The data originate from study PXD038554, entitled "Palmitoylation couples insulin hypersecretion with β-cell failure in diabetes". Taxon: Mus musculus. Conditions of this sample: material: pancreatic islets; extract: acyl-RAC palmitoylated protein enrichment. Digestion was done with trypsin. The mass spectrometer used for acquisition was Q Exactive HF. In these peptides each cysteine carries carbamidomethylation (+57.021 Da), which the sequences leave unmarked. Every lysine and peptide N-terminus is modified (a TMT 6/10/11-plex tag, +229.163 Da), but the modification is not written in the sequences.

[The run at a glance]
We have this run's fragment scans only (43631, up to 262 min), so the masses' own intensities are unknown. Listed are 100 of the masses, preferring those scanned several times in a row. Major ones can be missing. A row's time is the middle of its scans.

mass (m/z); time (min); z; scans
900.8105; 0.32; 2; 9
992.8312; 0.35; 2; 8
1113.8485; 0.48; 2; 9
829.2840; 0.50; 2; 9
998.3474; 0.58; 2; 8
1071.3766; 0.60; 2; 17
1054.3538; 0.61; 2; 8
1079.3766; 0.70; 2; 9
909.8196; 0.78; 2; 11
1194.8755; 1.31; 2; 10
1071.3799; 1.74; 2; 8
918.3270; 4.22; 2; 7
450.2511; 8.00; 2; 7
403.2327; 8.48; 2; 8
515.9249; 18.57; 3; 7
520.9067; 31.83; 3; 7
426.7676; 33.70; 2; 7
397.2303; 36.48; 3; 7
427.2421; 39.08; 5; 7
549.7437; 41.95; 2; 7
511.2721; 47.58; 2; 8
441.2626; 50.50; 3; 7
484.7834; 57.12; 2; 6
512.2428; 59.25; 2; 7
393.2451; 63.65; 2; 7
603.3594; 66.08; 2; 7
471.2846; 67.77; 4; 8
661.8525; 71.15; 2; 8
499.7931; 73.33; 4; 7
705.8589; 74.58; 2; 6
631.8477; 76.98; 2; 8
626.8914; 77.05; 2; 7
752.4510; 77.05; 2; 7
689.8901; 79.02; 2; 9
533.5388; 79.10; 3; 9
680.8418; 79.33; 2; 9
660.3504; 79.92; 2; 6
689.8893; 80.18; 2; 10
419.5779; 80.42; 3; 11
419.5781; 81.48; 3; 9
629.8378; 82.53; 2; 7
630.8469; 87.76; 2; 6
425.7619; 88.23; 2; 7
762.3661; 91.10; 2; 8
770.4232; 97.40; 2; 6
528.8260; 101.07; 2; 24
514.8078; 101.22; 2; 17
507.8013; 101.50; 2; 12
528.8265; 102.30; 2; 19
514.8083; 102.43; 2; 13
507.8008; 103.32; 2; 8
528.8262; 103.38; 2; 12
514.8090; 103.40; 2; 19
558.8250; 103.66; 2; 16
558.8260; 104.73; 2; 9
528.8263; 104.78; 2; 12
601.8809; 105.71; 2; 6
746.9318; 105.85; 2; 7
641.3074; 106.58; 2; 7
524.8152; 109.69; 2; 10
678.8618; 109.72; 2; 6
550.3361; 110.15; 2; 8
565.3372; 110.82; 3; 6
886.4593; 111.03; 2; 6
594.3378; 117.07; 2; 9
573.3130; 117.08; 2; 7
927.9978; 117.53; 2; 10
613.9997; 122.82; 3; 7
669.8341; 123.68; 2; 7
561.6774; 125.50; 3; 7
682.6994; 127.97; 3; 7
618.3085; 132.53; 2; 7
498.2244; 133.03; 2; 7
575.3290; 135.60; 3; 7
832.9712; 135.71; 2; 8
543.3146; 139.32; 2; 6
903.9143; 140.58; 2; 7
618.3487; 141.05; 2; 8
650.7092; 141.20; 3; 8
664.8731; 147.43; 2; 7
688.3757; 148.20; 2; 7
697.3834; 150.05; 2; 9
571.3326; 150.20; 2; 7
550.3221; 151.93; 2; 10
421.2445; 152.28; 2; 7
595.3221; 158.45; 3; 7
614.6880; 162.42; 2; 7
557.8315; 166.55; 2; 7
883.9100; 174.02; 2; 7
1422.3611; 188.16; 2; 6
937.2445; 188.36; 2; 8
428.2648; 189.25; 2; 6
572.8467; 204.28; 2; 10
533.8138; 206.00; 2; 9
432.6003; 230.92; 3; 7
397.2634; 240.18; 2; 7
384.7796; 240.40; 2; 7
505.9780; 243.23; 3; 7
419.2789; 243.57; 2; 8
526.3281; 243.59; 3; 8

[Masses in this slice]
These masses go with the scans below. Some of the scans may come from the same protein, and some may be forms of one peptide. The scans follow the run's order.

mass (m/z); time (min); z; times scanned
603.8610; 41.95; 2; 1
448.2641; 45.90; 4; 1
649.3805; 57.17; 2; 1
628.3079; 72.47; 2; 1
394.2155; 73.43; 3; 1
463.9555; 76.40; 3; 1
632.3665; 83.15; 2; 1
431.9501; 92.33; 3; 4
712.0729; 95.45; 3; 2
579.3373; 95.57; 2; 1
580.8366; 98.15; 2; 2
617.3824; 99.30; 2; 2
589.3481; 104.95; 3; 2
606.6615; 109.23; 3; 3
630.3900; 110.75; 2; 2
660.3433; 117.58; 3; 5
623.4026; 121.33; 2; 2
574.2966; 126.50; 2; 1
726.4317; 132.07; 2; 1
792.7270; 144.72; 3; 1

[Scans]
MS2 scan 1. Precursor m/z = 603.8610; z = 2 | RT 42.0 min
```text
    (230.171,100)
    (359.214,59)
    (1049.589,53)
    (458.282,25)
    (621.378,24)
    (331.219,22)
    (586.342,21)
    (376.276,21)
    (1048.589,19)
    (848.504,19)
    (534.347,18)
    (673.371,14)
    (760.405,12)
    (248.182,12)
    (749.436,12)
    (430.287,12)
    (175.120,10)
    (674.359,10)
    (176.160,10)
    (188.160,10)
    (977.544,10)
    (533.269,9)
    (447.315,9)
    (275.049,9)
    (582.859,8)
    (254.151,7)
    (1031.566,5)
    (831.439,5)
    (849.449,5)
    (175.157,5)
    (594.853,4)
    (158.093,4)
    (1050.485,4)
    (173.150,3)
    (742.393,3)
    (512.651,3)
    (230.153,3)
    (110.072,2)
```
ID: EVQSSAK
Certainty: confident
Assignments:
| m/z | ion |
|---|---|
| 230.171 | intact tag |
| 359.214 | b1 |
| 458.282 | b2 |
| 621.378 | y4 |
| 331.219 | a1 |
| 586.342 | b3 |
| 376.276 | y1 |
| 848.504 | y6 |
| 534.347 | y3 |
| 673.371 | b4 |
| 760.405 | b5 |
| 749.436 | y5 |
| 430.287 | a2 |
| 447.315 | y2 |
| 831.439 | b6 |
| 594.853 | precursor-H2O²⁺ |
| 742.393 | b5-H2O |

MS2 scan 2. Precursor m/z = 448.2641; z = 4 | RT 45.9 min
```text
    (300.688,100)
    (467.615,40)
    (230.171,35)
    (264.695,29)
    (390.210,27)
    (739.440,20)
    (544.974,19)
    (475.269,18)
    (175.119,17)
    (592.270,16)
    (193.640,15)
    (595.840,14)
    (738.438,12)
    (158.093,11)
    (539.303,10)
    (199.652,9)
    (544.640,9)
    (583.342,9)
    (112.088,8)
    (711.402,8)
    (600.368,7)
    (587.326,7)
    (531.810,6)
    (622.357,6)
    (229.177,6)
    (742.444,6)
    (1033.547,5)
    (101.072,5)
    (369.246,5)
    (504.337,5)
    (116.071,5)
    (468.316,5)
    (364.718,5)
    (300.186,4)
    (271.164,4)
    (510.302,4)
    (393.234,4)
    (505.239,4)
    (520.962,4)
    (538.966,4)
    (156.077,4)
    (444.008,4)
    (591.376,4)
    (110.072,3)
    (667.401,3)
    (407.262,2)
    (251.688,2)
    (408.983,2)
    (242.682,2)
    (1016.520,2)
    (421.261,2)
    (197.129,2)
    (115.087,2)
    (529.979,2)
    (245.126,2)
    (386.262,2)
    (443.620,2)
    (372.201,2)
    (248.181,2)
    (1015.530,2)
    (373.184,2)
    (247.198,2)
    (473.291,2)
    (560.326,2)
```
ID: RVDQLKSDQSR
Certainty: confident
Assignments:
| m/z | ion |
|---|---|
| 300.688 | b3²⁺ |
| 467.615 | b8³⁺ |
| 230.171 | intact tag |
| 390.210 | y3 |
| 475.269 | y6²⁺ |
| 175.119 | y1 |
| 592.270 | y5 |
| 193.640 | b1²⁺ |
| 595.840 | y8²⁺ |
| 158.093 | y1-NH3 |
| 583.342 | b3-NH3 |
| 112.088 | imm. R-NH3 |
| 711.402 | b4-NH3 |
| 600.368 | b3 |
| 587.326 | y8-NH3²⁺ |
| 531.810 | y7²⁺ |
| 101.072 | imm. Q |
| 468.316 | b2-NH3 |
| 364.718 | b4²⁺ |
| 510.302 | b9³⁺ |
| 505.239 | y4 |
| 444.008 | precursor-NH3⁴⁺ |
| 591.376 | b6-NH3²⁺ |
| 421.261 | b5²⁺ |
| 245.126 | y2-NH3 |
| 372.201 | y3-H2O |
| 373.184 | y3-NH3 |
| 560.326 | internal KSD |

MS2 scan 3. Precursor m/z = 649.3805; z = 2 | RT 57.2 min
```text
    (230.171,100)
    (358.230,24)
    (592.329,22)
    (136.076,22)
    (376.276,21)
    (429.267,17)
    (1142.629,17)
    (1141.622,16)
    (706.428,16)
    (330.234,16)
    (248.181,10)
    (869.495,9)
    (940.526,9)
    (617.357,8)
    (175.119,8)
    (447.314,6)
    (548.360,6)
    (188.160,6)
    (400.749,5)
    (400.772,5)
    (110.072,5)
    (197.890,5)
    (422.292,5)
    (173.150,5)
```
ID: QAYASTAK
Certainty: confident
Protein: Interferon-induced transmembrane protein 3 (Ifitm3, Q9CQW9) (or a close relative)
Assignments:
| m/z | ion |
|---|---|
| 230.171 | intact tag |
| 358.230 | b1 |
| 592.329 | b3 |
| 136.076 | imm. Y |
| 376.276 | y1 |
| 429.267 | b2 |
| 706.428 | y5 |
| 330.234 | a1 |
| 869.495 | y6 |
| 940.526 | y7 |
| 447.314 | y2 |
| 548.360 | y3 |

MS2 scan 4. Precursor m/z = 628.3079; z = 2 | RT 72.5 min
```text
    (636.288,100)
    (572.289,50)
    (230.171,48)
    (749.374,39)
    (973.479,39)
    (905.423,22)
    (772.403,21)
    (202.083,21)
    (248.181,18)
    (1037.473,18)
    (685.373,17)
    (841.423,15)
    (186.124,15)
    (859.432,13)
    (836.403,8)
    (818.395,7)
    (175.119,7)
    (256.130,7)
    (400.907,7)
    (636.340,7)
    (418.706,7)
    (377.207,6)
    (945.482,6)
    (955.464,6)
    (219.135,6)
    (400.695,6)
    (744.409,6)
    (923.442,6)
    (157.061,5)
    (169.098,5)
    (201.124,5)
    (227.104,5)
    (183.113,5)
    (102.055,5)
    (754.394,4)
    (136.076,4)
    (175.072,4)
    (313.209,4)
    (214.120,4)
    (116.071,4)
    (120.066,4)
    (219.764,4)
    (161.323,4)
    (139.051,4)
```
ID: M[Oxidation]SGDLSSNVT
Certainty: confident
Assignments:
| m/z | ion |
|---|---|
| 636.288 | b4 |
| 572.289 | b4-CH4SO |
| 230.171 | intact tag |
| 749.374 | b5 |
| 973.479 | b8-CH4SO |
| 905.423 | b7-H2O |
| 772.403 | b6-CH4SO |
| 1037.473 | b8 |
| 685.373 | b5-CH4SO |
| 836.403 | b6 |
| 818.395 | b6-H2O |
| 377.207 | b1 |
| 219.135 | y2 |
| 923.442 | b7 |
| 201.124 | y2-H2O |
| 102.055 | y1-H2O |
| 120.066 | y1 |

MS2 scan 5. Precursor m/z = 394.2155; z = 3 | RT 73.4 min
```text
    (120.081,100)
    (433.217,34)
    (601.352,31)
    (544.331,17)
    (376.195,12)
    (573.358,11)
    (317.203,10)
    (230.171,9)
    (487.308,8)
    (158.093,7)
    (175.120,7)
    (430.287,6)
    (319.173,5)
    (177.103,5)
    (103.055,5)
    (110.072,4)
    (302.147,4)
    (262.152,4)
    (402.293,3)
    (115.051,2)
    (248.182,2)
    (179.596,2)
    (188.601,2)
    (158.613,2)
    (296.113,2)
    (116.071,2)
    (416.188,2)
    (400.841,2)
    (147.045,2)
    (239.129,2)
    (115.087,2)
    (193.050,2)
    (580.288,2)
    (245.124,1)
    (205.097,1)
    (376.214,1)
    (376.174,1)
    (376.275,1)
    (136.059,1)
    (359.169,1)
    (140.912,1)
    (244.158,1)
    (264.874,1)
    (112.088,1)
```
ID: SLGGGFGGGSR
Certainty: confident
Assignments:
| m/z | ion |
|---|---|
| 120.081 | imm. F |
| 433.217 | y5 |
| 601.352 | b5 |
| 544.331 | b4 |
| 376.195 | y4 |
| 573.358 | a5 |
| 317.203 | b1 |
| 230.171 | intact tag |
| 487.308 | b3 |
| 158.093 | y1-NH3 |
| 175.120 | y1 |
| 430.287 | b2 |
| 319.173 | y3 |
| 177.103 | internal GF-CO |
| 302.147 | y3-NH3 |
| 262.152 | y2 |
| 402.293 | a2 |
| 115.051 | internal GG |
| 179.596 | y4-H2O²⁺ |
| 188.601 | y4²⁺ |
| 416.188 | y5-NH3 |
| 580.288 | y6 |
| 245.124 | y2-NH3 |
| 205.097 | internal GF |
| 376.174 | y9²⁺ |
| 359.169 | y4-NH3 |
| 112.088 | imm. R-NH3 |

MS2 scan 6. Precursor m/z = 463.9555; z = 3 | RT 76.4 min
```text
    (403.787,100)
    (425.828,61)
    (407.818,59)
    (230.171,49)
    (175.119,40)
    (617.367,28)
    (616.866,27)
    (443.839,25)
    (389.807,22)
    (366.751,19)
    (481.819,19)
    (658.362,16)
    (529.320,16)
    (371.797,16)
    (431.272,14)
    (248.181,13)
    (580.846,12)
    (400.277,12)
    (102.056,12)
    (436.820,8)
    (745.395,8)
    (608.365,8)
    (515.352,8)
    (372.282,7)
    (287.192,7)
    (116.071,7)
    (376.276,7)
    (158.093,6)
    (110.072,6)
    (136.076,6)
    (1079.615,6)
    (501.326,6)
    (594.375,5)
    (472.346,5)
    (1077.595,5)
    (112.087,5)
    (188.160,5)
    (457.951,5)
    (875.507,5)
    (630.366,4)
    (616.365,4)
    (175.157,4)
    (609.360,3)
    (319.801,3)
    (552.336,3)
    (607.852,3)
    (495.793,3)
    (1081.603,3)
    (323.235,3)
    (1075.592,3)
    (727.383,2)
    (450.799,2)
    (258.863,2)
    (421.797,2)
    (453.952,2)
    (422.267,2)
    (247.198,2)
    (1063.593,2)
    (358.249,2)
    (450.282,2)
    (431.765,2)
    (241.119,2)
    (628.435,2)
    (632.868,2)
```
ID: GIEESLKR
Certainty: fairly confident
Protein: Hydroxyacyl-coenzyme A dehydrogenase, mitochondrial (Hadh, Q61425)
Assignments:
| m/z | ion |
|---|---|
| 230.171 | intact tag |
| 175.119 | y1 |
| 366.751 | y4²⁺ |
| 658.362 | b4 |
| 529.320 | b3 |
| 431.272 | y5²⁺ |
| 400.277 | b2 |
| 102.056 | imm. E |
| 745.395 | b5 |
| 515.352 | y2-NH3 |
| 372.282 | a2 |
| 287.192 | b1 |
| 158.093 | y1-NH3 |
| 501.326 | a3 |
| 112.087 | imm. R-NH3 |
| 457.951 | precursor-H2O³⁺ |
| 630.366 | a4 |
| 552.336 | y7²⁺ |
| 495.793 | y6²⁺ |
| 323.235 | y3²⁺ |
| 727.383 | b5-H2O |
| 422.267 | y5-H2O²⁺ |
| 628.435 | y3-NH3 |

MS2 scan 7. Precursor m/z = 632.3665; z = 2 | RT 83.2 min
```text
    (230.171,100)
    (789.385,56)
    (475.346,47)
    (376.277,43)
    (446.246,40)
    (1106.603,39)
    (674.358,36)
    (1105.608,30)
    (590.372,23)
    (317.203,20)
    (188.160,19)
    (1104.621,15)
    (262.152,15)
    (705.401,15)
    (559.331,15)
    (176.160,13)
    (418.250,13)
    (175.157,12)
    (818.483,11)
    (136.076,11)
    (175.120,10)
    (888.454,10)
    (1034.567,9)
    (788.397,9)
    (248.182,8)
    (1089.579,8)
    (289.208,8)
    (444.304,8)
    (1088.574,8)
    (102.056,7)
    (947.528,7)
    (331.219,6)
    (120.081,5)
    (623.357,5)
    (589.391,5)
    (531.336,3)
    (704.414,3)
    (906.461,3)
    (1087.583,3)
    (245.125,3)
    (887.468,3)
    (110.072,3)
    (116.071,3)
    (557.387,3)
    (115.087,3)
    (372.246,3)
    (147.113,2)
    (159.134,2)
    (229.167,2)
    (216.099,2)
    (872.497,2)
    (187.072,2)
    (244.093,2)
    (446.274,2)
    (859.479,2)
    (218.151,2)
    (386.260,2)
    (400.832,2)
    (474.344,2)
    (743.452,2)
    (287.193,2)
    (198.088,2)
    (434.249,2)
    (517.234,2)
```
ID: SEIDN[Deamidated]VK
Certainty: confident
Assignments:
| m/z | ion |
|---|---|
| 230.171 | intact tag |
| 789.385 | b5 |
| 475.346 | y2 |
| 376.277 | y1 |
| 446.246 | b2 |
| 674.358 | b4 |
| 590.372 | y3 |
| 317.203 | b1 |
| 705.401 | y4 |
| 559.331 | b3 |
| 418.250 | a2 |
| 818.483 | y5 |
| 888.454 | b6 |
| 289.208 | a1 |
| 102.056 | imm. E |
| 947.528 | y6 |
| 623.357 | precursor-H2O²⁺ |
| 531.336 | a3 |

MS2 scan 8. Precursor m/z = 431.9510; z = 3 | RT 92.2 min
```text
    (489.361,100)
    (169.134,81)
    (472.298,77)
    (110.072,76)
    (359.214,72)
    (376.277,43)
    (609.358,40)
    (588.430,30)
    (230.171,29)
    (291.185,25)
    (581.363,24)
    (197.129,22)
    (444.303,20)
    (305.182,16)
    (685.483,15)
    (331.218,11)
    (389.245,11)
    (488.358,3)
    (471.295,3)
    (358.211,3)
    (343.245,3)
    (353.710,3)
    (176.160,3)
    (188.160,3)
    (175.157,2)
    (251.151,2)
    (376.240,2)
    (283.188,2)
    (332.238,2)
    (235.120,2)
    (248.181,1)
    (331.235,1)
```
ID: ELHPVLK
Certainty: confident
Assignments:
| m/z | ion |
|---|---|
| 489.361 | y2 |
| 169.134 | internal PV-CO |
| 472.298 | b2 |
| 110.072 | imm. H |
| 359.214 | b1 |
| 376.277 | y1 |
| 609.358 | b3 |
| 588.430 | y3 |
| 230.171 | intact tag |
| 581.363 | a3 |
| 197.129 | internal PV |
| 444.303 | a2 |
| 305.182 | b3²⁺ |
| 685.483 | y4 |
| 331.218 | a1 |
| 343.245 | y4²⁺ |
| 353.710 | b4²⁺ |
| 251.151 | internal LH |
| 235.120 | internal HP |

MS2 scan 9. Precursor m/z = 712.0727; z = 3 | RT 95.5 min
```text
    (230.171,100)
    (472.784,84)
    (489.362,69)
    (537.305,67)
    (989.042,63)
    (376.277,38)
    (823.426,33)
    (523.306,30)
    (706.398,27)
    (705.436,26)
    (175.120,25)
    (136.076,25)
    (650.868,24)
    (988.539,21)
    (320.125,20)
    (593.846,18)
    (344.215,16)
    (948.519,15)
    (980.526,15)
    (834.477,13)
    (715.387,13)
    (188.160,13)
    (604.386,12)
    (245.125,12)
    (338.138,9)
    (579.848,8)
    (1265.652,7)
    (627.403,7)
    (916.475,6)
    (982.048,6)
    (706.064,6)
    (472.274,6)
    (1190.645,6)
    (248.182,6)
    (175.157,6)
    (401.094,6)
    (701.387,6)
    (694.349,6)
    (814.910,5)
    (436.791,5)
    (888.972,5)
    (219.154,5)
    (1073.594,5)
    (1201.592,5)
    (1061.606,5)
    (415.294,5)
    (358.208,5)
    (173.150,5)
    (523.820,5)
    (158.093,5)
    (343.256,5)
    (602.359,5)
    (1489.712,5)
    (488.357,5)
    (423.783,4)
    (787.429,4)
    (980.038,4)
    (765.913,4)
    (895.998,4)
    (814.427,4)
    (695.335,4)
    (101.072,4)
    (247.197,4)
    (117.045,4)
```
ID: NQKDEINETDLK
Certainty: confident
Protein: Amino acid transporter heavy chain SLC3A2 (Slc3a2, P10852)
Assignments:
| m/z | ion |
|---|---|
| 230.171 | intact tag |
| 472.784 | b4²⁺ |
| 489.362 | y2 |
| 537.305 | b5²⁺ |
| 376.277 | y1 |
| 823.426 | b10²⁺ |
| 706.398 | precursor-NH3³⁺ |
| 705.436 | y4 |
| 650.868 | b7²⁺ |
| 593.846 | b6²⁺ |
| 344.215 | b1 |
| 948.519 | y6 |
| 834.477 | y5 |
| 715.387 | b8²⁺ |
| 604.386 | y3 |
| 706.064 | precursor-H2O³⁺ |
| 472.274 | b2 |
| 1190.645 | y8 |
| 814.910 | b10-NH3²⁺ |
| 1073.594 | b5 |
| 1061.606 | y7 |
| 765.913 | b9²⁺ |
| 895.998 | y11²⁺ |
| 814.427 | b10-H2O²⁺ |
| 101.072 | imm. Q |

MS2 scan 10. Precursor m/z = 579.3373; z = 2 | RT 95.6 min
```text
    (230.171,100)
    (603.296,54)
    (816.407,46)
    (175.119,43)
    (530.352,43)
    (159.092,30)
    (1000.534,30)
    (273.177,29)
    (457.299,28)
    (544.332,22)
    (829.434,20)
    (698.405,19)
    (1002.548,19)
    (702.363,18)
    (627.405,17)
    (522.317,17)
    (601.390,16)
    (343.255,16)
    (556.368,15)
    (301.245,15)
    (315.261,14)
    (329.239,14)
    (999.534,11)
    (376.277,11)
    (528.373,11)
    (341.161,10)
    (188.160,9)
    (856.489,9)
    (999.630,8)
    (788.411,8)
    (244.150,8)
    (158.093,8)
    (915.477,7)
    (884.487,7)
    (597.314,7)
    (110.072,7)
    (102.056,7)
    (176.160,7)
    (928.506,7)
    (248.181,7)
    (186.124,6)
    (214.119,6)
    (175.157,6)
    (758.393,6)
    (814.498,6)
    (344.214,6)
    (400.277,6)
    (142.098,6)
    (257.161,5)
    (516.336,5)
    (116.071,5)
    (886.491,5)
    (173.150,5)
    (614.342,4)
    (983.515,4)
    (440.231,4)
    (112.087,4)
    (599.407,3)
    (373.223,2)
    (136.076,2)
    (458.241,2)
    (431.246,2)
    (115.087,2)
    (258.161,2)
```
ID: VAGSPGWVR
Certainty: confident
Protein: Amino acid transporter heavy chain SLC3A2 (Slc3a2, P10852)
Assignments:
| m/z | ion |
|---|---|
| 230.171 | intact tag |
| 175.119 | y1 |
| 159.092 | imm. W |
| 457.299 | b3 |
| 544.332 | b4 |
| 829.434 | y8 |
| 698.405 | b6 |
| 301.245 | a1 |
| 329.239 | b1 |
| 341.161 | internal PGW |
| 856.489 | a7 |
| 158.093 | y1-NH3 |
| 884.487 | b7 |
| 597.314 | y5-NH3 |
| 758.393 | y7 |
| 400.277 | b2 |
| 257.161 | y2-NH3 |
| 516.336 | a4 |
| 614.342 | y5 |
| 440.231 | internal PGWV |
| 112.087 | imm. R-NH3 |

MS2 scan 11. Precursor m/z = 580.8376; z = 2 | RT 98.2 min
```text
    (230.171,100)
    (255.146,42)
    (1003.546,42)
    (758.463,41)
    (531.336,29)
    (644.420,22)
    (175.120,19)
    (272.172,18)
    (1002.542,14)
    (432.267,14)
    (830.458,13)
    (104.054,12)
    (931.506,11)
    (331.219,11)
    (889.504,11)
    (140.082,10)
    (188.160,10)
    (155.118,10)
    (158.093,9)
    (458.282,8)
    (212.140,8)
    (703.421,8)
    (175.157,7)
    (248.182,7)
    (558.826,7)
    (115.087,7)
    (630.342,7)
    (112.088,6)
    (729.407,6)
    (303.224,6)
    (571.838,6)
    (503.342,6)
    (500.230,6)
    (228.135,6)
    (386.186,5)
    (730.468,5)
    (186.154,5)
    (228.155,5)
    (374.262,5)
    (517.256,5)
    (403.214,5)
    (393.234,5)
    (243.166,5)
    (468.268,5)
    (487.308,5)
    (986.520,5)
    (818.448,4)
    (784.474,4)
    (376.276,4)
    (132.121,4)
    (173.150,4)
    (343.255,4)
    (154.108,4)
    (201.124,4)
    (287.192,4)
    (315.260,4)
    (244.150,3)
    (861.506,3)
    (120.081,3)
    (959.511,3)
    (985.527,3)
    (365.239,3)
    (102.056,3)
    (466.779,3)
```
ID: TTVINMPR
Certainty: confident
Protein: Interferon-induced transmembrane protein 3 (Ifitm3, Q9CQW9) (or a close relative)
Assignments:
| m/z | ion |
|---|---|
| 230.171 | intact tag |
| 255.146 | y2-NH3 |
| 758.463 | b5 |
| 531.336 | b3 |
| 644.420 | b4 |
| 175.120 | y1 |
| 272.172 | y2 |
| 432.267 | b2 |
| 830.458 | y7 |
| 104.054 | imm. M |
| 331.219 | b1 |
| 889.504 | b6 |
| 158.093 | y1-NH3 |
| 630.342 | y5 |
| 112.088 | imm. R-NH3 |
| 729.407 | y6 |
| 303.224 | a1 |
| 571.838 | precursor-H2O²⁺ |
| 503.342 | a3 |
| 500.230 | y4-NH3 |
| 228.135 | internal IN |
| 386.186 | y3-NH3 |
| 730.468 | a5 |
| 517.256 | y4 |
| 403.214 | y3 |
| 201.124 | internal TV |
| 861.506 | a6 |

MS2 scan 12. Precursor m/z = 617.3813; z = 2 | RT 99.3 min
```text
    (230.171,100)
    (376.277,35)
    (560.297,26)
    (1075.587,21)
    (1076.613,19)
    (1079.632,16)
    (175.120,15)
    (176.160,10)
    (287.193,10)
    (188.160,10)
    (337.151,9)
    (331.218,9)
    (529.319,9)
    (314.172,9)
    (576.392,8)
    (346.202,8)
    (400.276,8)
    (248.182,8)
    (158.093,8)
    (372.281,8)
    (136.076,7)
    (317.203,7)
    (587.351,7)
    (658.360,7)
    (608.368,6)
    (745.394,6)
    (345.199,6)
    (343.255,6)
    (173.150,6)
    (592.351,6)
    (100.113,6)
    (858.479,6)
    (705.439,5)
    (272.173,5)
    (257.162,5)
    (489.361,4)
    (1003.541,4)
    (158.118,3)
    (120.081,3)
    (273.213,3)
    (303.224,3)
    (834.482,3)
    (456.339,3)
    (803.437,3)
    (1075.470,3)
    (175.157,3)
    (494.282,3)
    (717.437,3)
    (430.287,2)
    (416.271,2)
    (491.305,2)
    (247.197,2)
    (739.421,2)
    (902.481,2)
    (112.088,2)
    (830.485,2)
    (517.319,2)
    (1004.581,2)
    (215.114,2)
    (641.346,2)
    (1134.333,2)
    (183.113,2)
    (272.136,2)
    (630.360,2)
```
Against scan 6, the neutral mass is about 156.10 Da lighter. Recurring here: scan 6's b1, b2, b3, b4 and b5.
ID: GIEESLK
Certainty: confident
Protein: Hydroxyacyl-coenzyme A dehydrogenase, mitochondrial (Hadh, Q61425)
Assignments:
| m/z | ion |
|---|---|
| 230.171 | intact tag |
| 376.277 | y1 |
| 287.193 | b1 |
| 529.319 | b3 |
| 576.392 | y3 |
| 400.276 | b2 |
| 372.281 | a2 |
| 658.360 | b4 |
| 608.368 | precursor-H2O²⁺ |
| 745.394 | b5 |
| 858.479 | b6 |
| 705.439 | y4 |
| 489.361 | y2 |
| 834.482 | y5 |
| 830.485 | a6 |

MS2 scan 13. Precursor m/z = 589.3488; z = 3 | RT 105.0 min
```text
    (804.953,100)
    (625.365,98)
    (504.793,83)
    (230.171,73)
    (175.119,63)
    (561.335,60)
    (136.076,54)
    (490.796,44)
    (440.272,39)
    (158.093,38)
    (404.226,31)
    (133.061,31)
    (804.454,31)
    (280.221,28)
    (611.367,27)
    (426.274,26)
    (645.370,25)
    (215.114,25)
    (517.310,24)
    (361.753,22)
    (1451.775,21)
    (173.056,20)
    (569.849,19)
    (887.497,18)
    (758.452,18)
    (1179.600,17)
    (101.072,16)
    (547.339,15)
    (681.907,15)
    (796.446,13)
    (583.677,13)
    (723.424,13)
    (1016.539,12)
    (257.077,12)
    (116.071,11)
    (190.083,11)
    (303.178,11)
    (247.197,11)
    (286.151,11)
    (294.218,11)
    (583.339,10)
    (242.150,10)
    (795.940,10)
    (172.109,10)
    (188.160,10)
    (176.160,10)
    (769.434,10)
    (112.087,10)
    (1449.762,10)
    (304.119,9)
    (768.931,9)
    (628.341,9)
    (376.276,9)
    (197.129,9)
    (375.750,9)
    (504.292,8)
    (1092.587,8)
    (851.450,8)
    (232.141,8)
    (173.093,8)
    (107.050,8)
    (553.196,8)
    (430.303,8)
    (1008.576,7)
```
ID: KYEELQITAGR
Certainty: confident
Assignments:
| m/z | ion |
|---|---|
| 625.365 | b6²⁺ |
| 504.793 | b4²⁺ |
| 230.171 | intact tag |
| 175.119 | y1 |
| 561.335 | b5²⁺ |
| 136.076 | imm. Y |
| 440.272 | b3²⁺ |
| 158.093 | y1-NH3 |
| 404.226 | y4 |
| 645.370 | y6 |
| 215.114 | y2-NH3 |
| 517.310 | y5 |
| 887.497 | y8 |
| 758.452 | y7 |
| 1179.600 | y10 |
| 101.072 | imm. Q |
| 681.907 | b7²⁺ |
| 583.677 | precursor-NH3³⁺ |
| 723.424 | b8-H2O²⁺ |
| 1016.539 | y9 |
| 303.178 | y3 |
| 286.151 | y3-NH3 |
| 294.218 | b1²⁺ |
| 583.339 | precursor-H2O³⁺ |
| 242.150 | internal LQ |
| 112.087 | imm. R-NH3 |
| 628.341 | y6-NH3 |
| 375.750 | b2²⁺ |
| 232.141 | y2 |
| 173.093 | internal TA |
| 1008.576 | b4 |

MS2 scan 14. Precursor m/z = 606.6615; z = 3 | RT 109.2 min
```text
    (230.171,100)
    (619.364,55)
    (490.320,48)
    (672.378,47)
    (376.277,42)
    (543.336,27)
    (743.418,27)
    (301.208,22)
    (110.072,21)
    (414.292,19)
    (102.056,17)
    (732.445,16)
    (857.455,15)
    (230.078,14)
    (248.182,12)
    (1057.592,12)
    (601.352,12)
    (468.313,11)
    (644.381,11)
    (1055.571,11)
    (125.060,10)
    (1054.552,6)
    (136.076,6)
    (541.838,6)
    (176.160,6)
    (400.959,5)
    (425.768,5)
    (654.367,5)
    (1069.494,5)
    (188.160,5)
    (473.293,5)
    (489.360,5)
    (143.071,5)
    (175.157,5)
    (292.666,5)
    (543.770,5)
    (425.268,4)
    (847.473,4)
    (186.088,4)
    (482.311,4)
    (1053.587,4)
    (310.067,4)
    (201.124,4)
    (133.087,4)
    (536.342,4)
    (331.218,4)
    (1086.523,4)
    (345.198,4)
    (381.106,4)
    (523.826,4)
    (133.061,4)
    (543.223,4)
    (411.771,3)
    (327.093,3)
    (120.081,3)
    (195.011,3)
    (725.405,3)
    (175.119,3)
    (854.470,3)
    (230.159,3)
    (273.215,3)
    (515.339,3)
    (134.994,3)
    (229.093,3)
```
ID: ALEEANNDLENK
Certainty: confident
Assignments:
| m/z | ion |
|---|---|
| 230.171 | intact tag |
| 619.364 | y3 |
| 490.320 | y2 |
| 672.378 | b4 |
| 376.277 | y1 |
| 543.336 | b3 |
| 743.418 | b5 |
| 301.208 | b1 |
| 414.292 | b2 |
| 102.056 | imm. E |
| 732.445 | y4 |
| 857.455 | b6 |
| 230.078 | internal ND |
| 601.352 | y3-H2O |
| 644.381 | a4 |
| 654.367 | b4-H2O |
| 1069.494 | b8-NH3 |
| 473.293 | y2-NH3 |
| 847.473 | y5 |
| 186.088 | internal AN |
| 1086.523 | b8 |
| 725.405 | b5-H2O |
| 273.215 | a1 |
| 515.339 | a3 |
| 229.093 | internal NN |

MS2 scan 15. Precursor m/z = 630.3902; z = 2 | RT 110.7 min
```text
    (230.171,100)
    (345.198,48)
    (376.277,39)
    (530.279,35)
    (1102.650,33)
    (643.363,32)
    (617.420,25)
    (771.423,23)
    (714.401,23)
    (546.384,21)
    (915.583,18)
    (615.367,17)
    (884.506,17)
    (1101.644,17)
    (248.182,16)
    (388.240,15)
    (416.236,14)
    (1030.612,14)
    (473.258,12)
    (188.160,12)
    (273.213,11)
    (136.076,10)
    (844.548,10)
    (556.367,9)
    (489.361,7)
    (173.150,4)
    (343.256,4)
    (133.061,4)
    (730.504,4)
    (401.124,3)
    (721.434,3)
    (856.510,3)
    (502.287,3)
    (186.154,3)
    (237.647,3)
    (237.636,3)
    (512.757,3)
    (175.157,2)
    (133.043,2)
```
ID: DAGGIAGLK
Certainty: confident
Protein: Amino acid transporter heavy chain SLC3A2 (Slc3a2, P10852)
Assignments:
| m/z | ion |
|---|---|
| 230.171 | intact tag |
| 345.198 | b1 |
| 376.277 | y1 |
| 530.279 | b4 |
| 643.363 | b5 |
| 617.420 | y4 |
| 771.423 | b7 |
| 714.401 | b6 |
| 546.384 | y3 |
| 915.583 | y8 |
| 615.367 | a5 |
| 884.506 | b8 |
| 388.240 | a2 |
| 416.236 | b2 |
| 473.258 | b3 |
| 844.548 | y7 |
| 489.361 | y2 |
| 730.504 | y5 |
| 856.510 | a8 |
| 502.287 | a4 |

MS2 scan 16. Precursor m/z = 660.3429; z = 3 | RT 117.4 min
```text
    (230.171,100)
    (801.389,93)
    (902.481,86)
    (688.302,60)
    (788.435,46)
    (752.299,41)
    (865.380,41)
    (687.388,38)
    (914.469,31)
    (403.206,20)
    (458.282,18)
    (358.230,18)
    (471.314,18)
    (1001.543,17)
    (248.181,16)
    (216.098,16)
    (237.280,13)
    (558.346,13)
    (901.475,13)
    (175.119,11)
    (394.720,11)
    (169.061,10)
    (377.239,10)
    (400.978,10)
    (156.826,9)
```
ID: QISETNVILSM[Oxidation]DNNR
Certainty: confident
Assignments:
| m/z | ion |
|---|---|
| 230.171 | intact tag |
| 801.389 | y7-CH4SO |
| 902.481 | b6 |
| 688.302 | y6-CH4SO |
| 788.435 | b5 |
| 752.299 | y6 |
| 865.380 | y7 |
| 687.388 | b4 |
| 914.469 | y8-CH4SO |
| 403.206 | y3 |
| 358.230 | b1 |
| 471.314 | b2 |
| 1001.543 | b7 |
| 216.098 | internal TN |
| 558.346 | b3 |
| 175.119 | y1 |

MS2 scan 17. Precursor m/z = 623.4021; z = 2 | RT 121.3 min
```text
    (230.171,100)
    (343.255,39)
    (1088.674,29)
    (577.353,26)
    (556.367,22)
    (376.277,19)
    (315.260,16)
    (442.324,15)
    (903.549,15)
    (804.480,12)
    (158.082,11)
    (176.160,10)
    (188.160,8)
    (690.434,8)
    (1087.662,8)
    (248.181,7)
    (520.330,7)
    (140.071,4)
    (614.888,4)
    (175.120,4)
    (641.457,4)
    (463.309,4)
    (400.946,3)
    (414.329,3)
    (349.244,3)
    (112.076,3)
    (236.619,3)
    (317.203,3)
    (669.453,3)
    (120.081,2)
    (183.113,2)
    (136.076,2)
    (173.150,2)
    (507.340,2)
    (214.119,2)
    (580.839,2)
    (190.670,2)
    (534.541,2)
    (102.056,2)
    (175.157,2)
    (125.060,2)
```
ID: LVNLGGSK
Certainty: confident
Assignments:
| m/z | ion |
|---|---|
| 230.171 | intact tag |
| 343.255 | b1 |
| 577.353 | y4 |
| 556.367 | b3 |
| 376.277 | y1 |
| 315.260 | a1 |
| 442.324 | b2 |
| 903.549 | y7 |
| 804.480 | y6 |
| 690.434 | y5 |
| 520.330 | y3 |
| 614.888 | precursor-NH3²⁺ |
| 641.457 | a4 |
| 463.309 | y2 |
| 414.329 | a2 |
| 669.453 | b4 |
| 214.119 | internal VN |

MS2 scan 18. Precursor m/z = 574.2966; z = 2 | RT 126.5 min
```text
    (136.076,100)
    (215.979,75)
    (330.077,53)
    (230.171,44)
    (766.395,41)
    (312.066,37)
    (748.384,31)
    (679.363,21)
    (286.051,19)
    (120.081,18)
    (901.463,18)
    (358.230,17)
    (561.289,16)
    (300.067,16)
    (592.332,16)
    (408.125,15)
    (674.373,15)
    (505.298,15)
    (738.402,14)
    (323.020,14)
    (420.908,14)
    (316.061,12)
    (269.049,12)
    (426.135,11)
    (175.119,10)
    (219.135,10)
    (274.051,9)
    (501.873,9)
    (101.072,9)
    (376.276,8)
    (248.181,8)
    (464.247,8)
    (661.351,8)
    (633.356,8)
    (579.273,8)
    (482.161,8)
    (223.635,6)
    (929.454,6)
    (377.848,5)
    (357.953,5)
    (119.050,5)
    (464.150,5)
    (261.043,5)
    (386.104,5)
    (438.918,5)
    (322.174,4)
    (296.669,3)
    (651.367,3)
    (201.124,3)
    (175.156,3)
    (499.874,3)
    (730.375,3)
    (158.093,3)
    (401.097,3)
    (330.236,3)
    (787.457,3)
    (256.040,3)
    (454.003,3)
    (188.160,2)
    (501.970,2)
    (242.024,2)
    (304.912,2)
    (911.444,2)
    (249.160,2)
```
ID: QFSSSYLS
Certainty: confident
Assignments:
| m/z | ion |
|---|---|
| 136.076 | imm. Y |
| 230.171 | intact tag |
| 766.395 | b5 |
| 748.384 | b5-H2O |
| 679.363 | b4 |
| 120.081 | imm. F |
| 901.463 | a6 |
| 358.230 | b1 |
| 592.332 | b3 |
| 505.298 | b2 |
| 738.402 | a5 |
| 219.135 | y2 |
| 101.072 | imm. Q |
| 661.351 | b4-H2O |
| 929.454 | b6 |
| 651.367 | a4 |
| 201.124 | y2-H2O |
| 330.236 | a1 |
| 911.444 | b6-H2O |

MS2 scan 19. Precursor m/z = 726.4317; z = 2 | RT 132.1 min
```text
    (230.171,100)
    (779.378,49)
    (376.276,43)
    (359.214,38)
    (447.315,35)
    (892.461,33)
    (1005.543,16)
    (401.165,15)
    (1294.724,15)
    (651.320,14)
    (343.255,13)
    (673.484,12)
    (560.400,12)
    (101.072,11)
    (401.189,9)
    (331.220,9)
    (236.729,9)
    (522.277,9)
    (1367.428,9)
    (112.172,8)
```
ID: EYEQLIAK
Certainty: confident
Assignments:
| m/z | ion |
|---|---|
| 230.171 | intact tag |
| 779.378 | b4 |
| 376.276 | y1 |
| 359.214 | b1 |
| 447.315 | y2 |
| 892.461 | b5 |
| 1005.543 | b6 |
| 651.320 | b3 |
| 673.484 | y4 |
| 560.400 | y3 |
| 101.072 | imm. Q |
| 331.220 | a1 |
| 522.277 | b2 |

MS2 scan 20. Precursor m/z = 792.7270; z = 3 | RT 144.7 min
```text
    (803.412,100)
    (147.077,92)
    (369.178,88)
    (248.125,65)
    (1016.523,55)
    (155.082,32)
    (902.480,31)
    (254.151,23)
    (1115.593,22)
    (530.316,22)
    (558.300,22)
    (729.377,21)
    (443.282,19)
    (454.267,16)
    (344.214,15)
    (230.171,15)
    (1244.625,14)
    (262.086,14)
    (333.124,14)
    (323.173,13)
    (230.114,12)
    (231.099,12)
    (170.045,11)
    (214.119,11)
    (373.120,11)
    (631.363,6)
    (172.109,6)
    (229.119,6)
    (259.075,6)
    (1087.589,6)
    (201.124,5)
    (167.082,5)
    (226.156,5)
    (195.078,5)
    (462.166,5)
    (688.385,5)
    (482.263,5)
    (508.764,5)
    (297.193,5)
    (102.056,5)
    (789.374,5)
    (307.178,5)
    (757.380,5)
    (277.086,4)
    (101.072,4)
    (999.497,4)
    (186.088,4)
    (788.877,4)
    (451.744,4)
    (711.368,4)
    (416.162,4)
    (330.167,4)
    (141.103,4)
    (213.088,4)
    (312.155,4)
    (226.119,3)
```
ID: NVSTGDVNVEM[Oxidation]NAAPGVDLTQ
Certainty: confident
Assignments:
| m/z | ion |
|---|---|
| 803.412 | b6 |
| 147.077 | y1 |
| 369.178 | internal PGVD |
| 248.125 | y2 |
| 1016.523 | b8 |
| 155.082 | internal PG |
| 902.480 | b7 |
| 254.151 | internal PGV |
| 1115.593 | b9 |
| 530.316 | b3 |
| 729.377 | y7 |
| 443.282 | b2 |
| 344.214 | b1 |
| 230.171 | intact tag |
| 1244.625 | b10 |
| 262.086 | internal M[Oxidation]N |
| 333.124 | internal M[Oxidation]NA |
| 230.114 | y2-H2O |
| 231.099 | y2-NH3 |
| 214.119 | internal VN |
| 631.363 | b4 |
| 229.119 | internal VE |
| 259.075 | internal EM[Oxidation]-H2O |
| 201.124 | internal VE-CO |
| 462.166 | internal EM[Oxidation]NA |
| 688.385 | b5 |
| 482.263 | internal PGVDL |
| 102.056 | imm. E |
| 277.086 | internal EM[Oxidation] |
| 101.072 | imm. Q |
| 999.497 | b8-NH3 |
| 186.088 | internal NA |
| 711.368 | y7-H2O |
| 330.167 | internal DLT |
| 312.155 | internal DLT-H2O |
| 226.119 | internal APG |

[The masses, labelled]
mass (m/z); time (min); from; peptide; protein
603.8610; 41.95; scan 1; EVQSSAK; -
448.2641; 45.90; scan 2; RVDQLKSDQSR; -
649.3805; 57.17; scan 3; QAYASTAK; Ifitm3 (or a close relative)
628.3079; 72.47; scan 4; M[Oxidation]SGDLSSNVT; -
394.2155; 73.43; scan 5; SLGGGFGGGSR; -
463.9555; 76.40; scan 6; GIEESLKR; Hadh
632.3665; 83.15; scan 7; SEIDN[Deamidated]VK; -
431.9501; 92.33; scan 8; ELHPVLK; -
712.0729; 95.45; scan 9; NQKDEINETDLK; Slc3a2
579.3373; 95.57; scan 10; VAGSPGWVR; Slc3a2
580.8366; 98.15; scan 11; TTVINMPR; Ifitm3 (or a close relative)
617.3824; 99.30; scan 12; GIEESLK; Hadh
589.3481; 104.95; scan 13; KYEELQITAGR; -
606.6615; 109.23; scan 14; ALEEANNDLENK; -
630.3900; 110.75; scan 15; DAGGIAGLK; Slc3a2
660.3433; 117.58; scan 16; QISETNVILSM[Oxidation]DNNR; -
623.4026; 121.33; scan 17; LVNLGGSK; -
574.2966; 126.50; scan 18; QFSSSYLS; -
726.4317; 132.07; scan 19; EYEQLIAK; -
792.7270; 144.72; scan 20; NVSTGDVNVEM[Oxidation]NAAPGVDLTQ; -

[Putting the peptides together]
- Scans 3 and 11: 2 peptides of Interferon-induced transmembrane protein 3 (Ifitm3, Q9CQW9). These scans cover residues 43-50 and 97-104 of its 137 residues. Each could also come from a close relative.
- Scans 6 and 12: 2 peptides of Hydroxyacyl-coenzyme A dehydrogenase, mitochondrial (Hadh, Q61425). These scans cover residues 69-76 of its 314 residues.
- Scans 9, 10 and 15: 3 peptides of Amino acid transporter heavy chain SLC3A2 (Slc3a2, P10852). These scans cover residues 65-73, 130-138 and 160-171 of its 526 residues.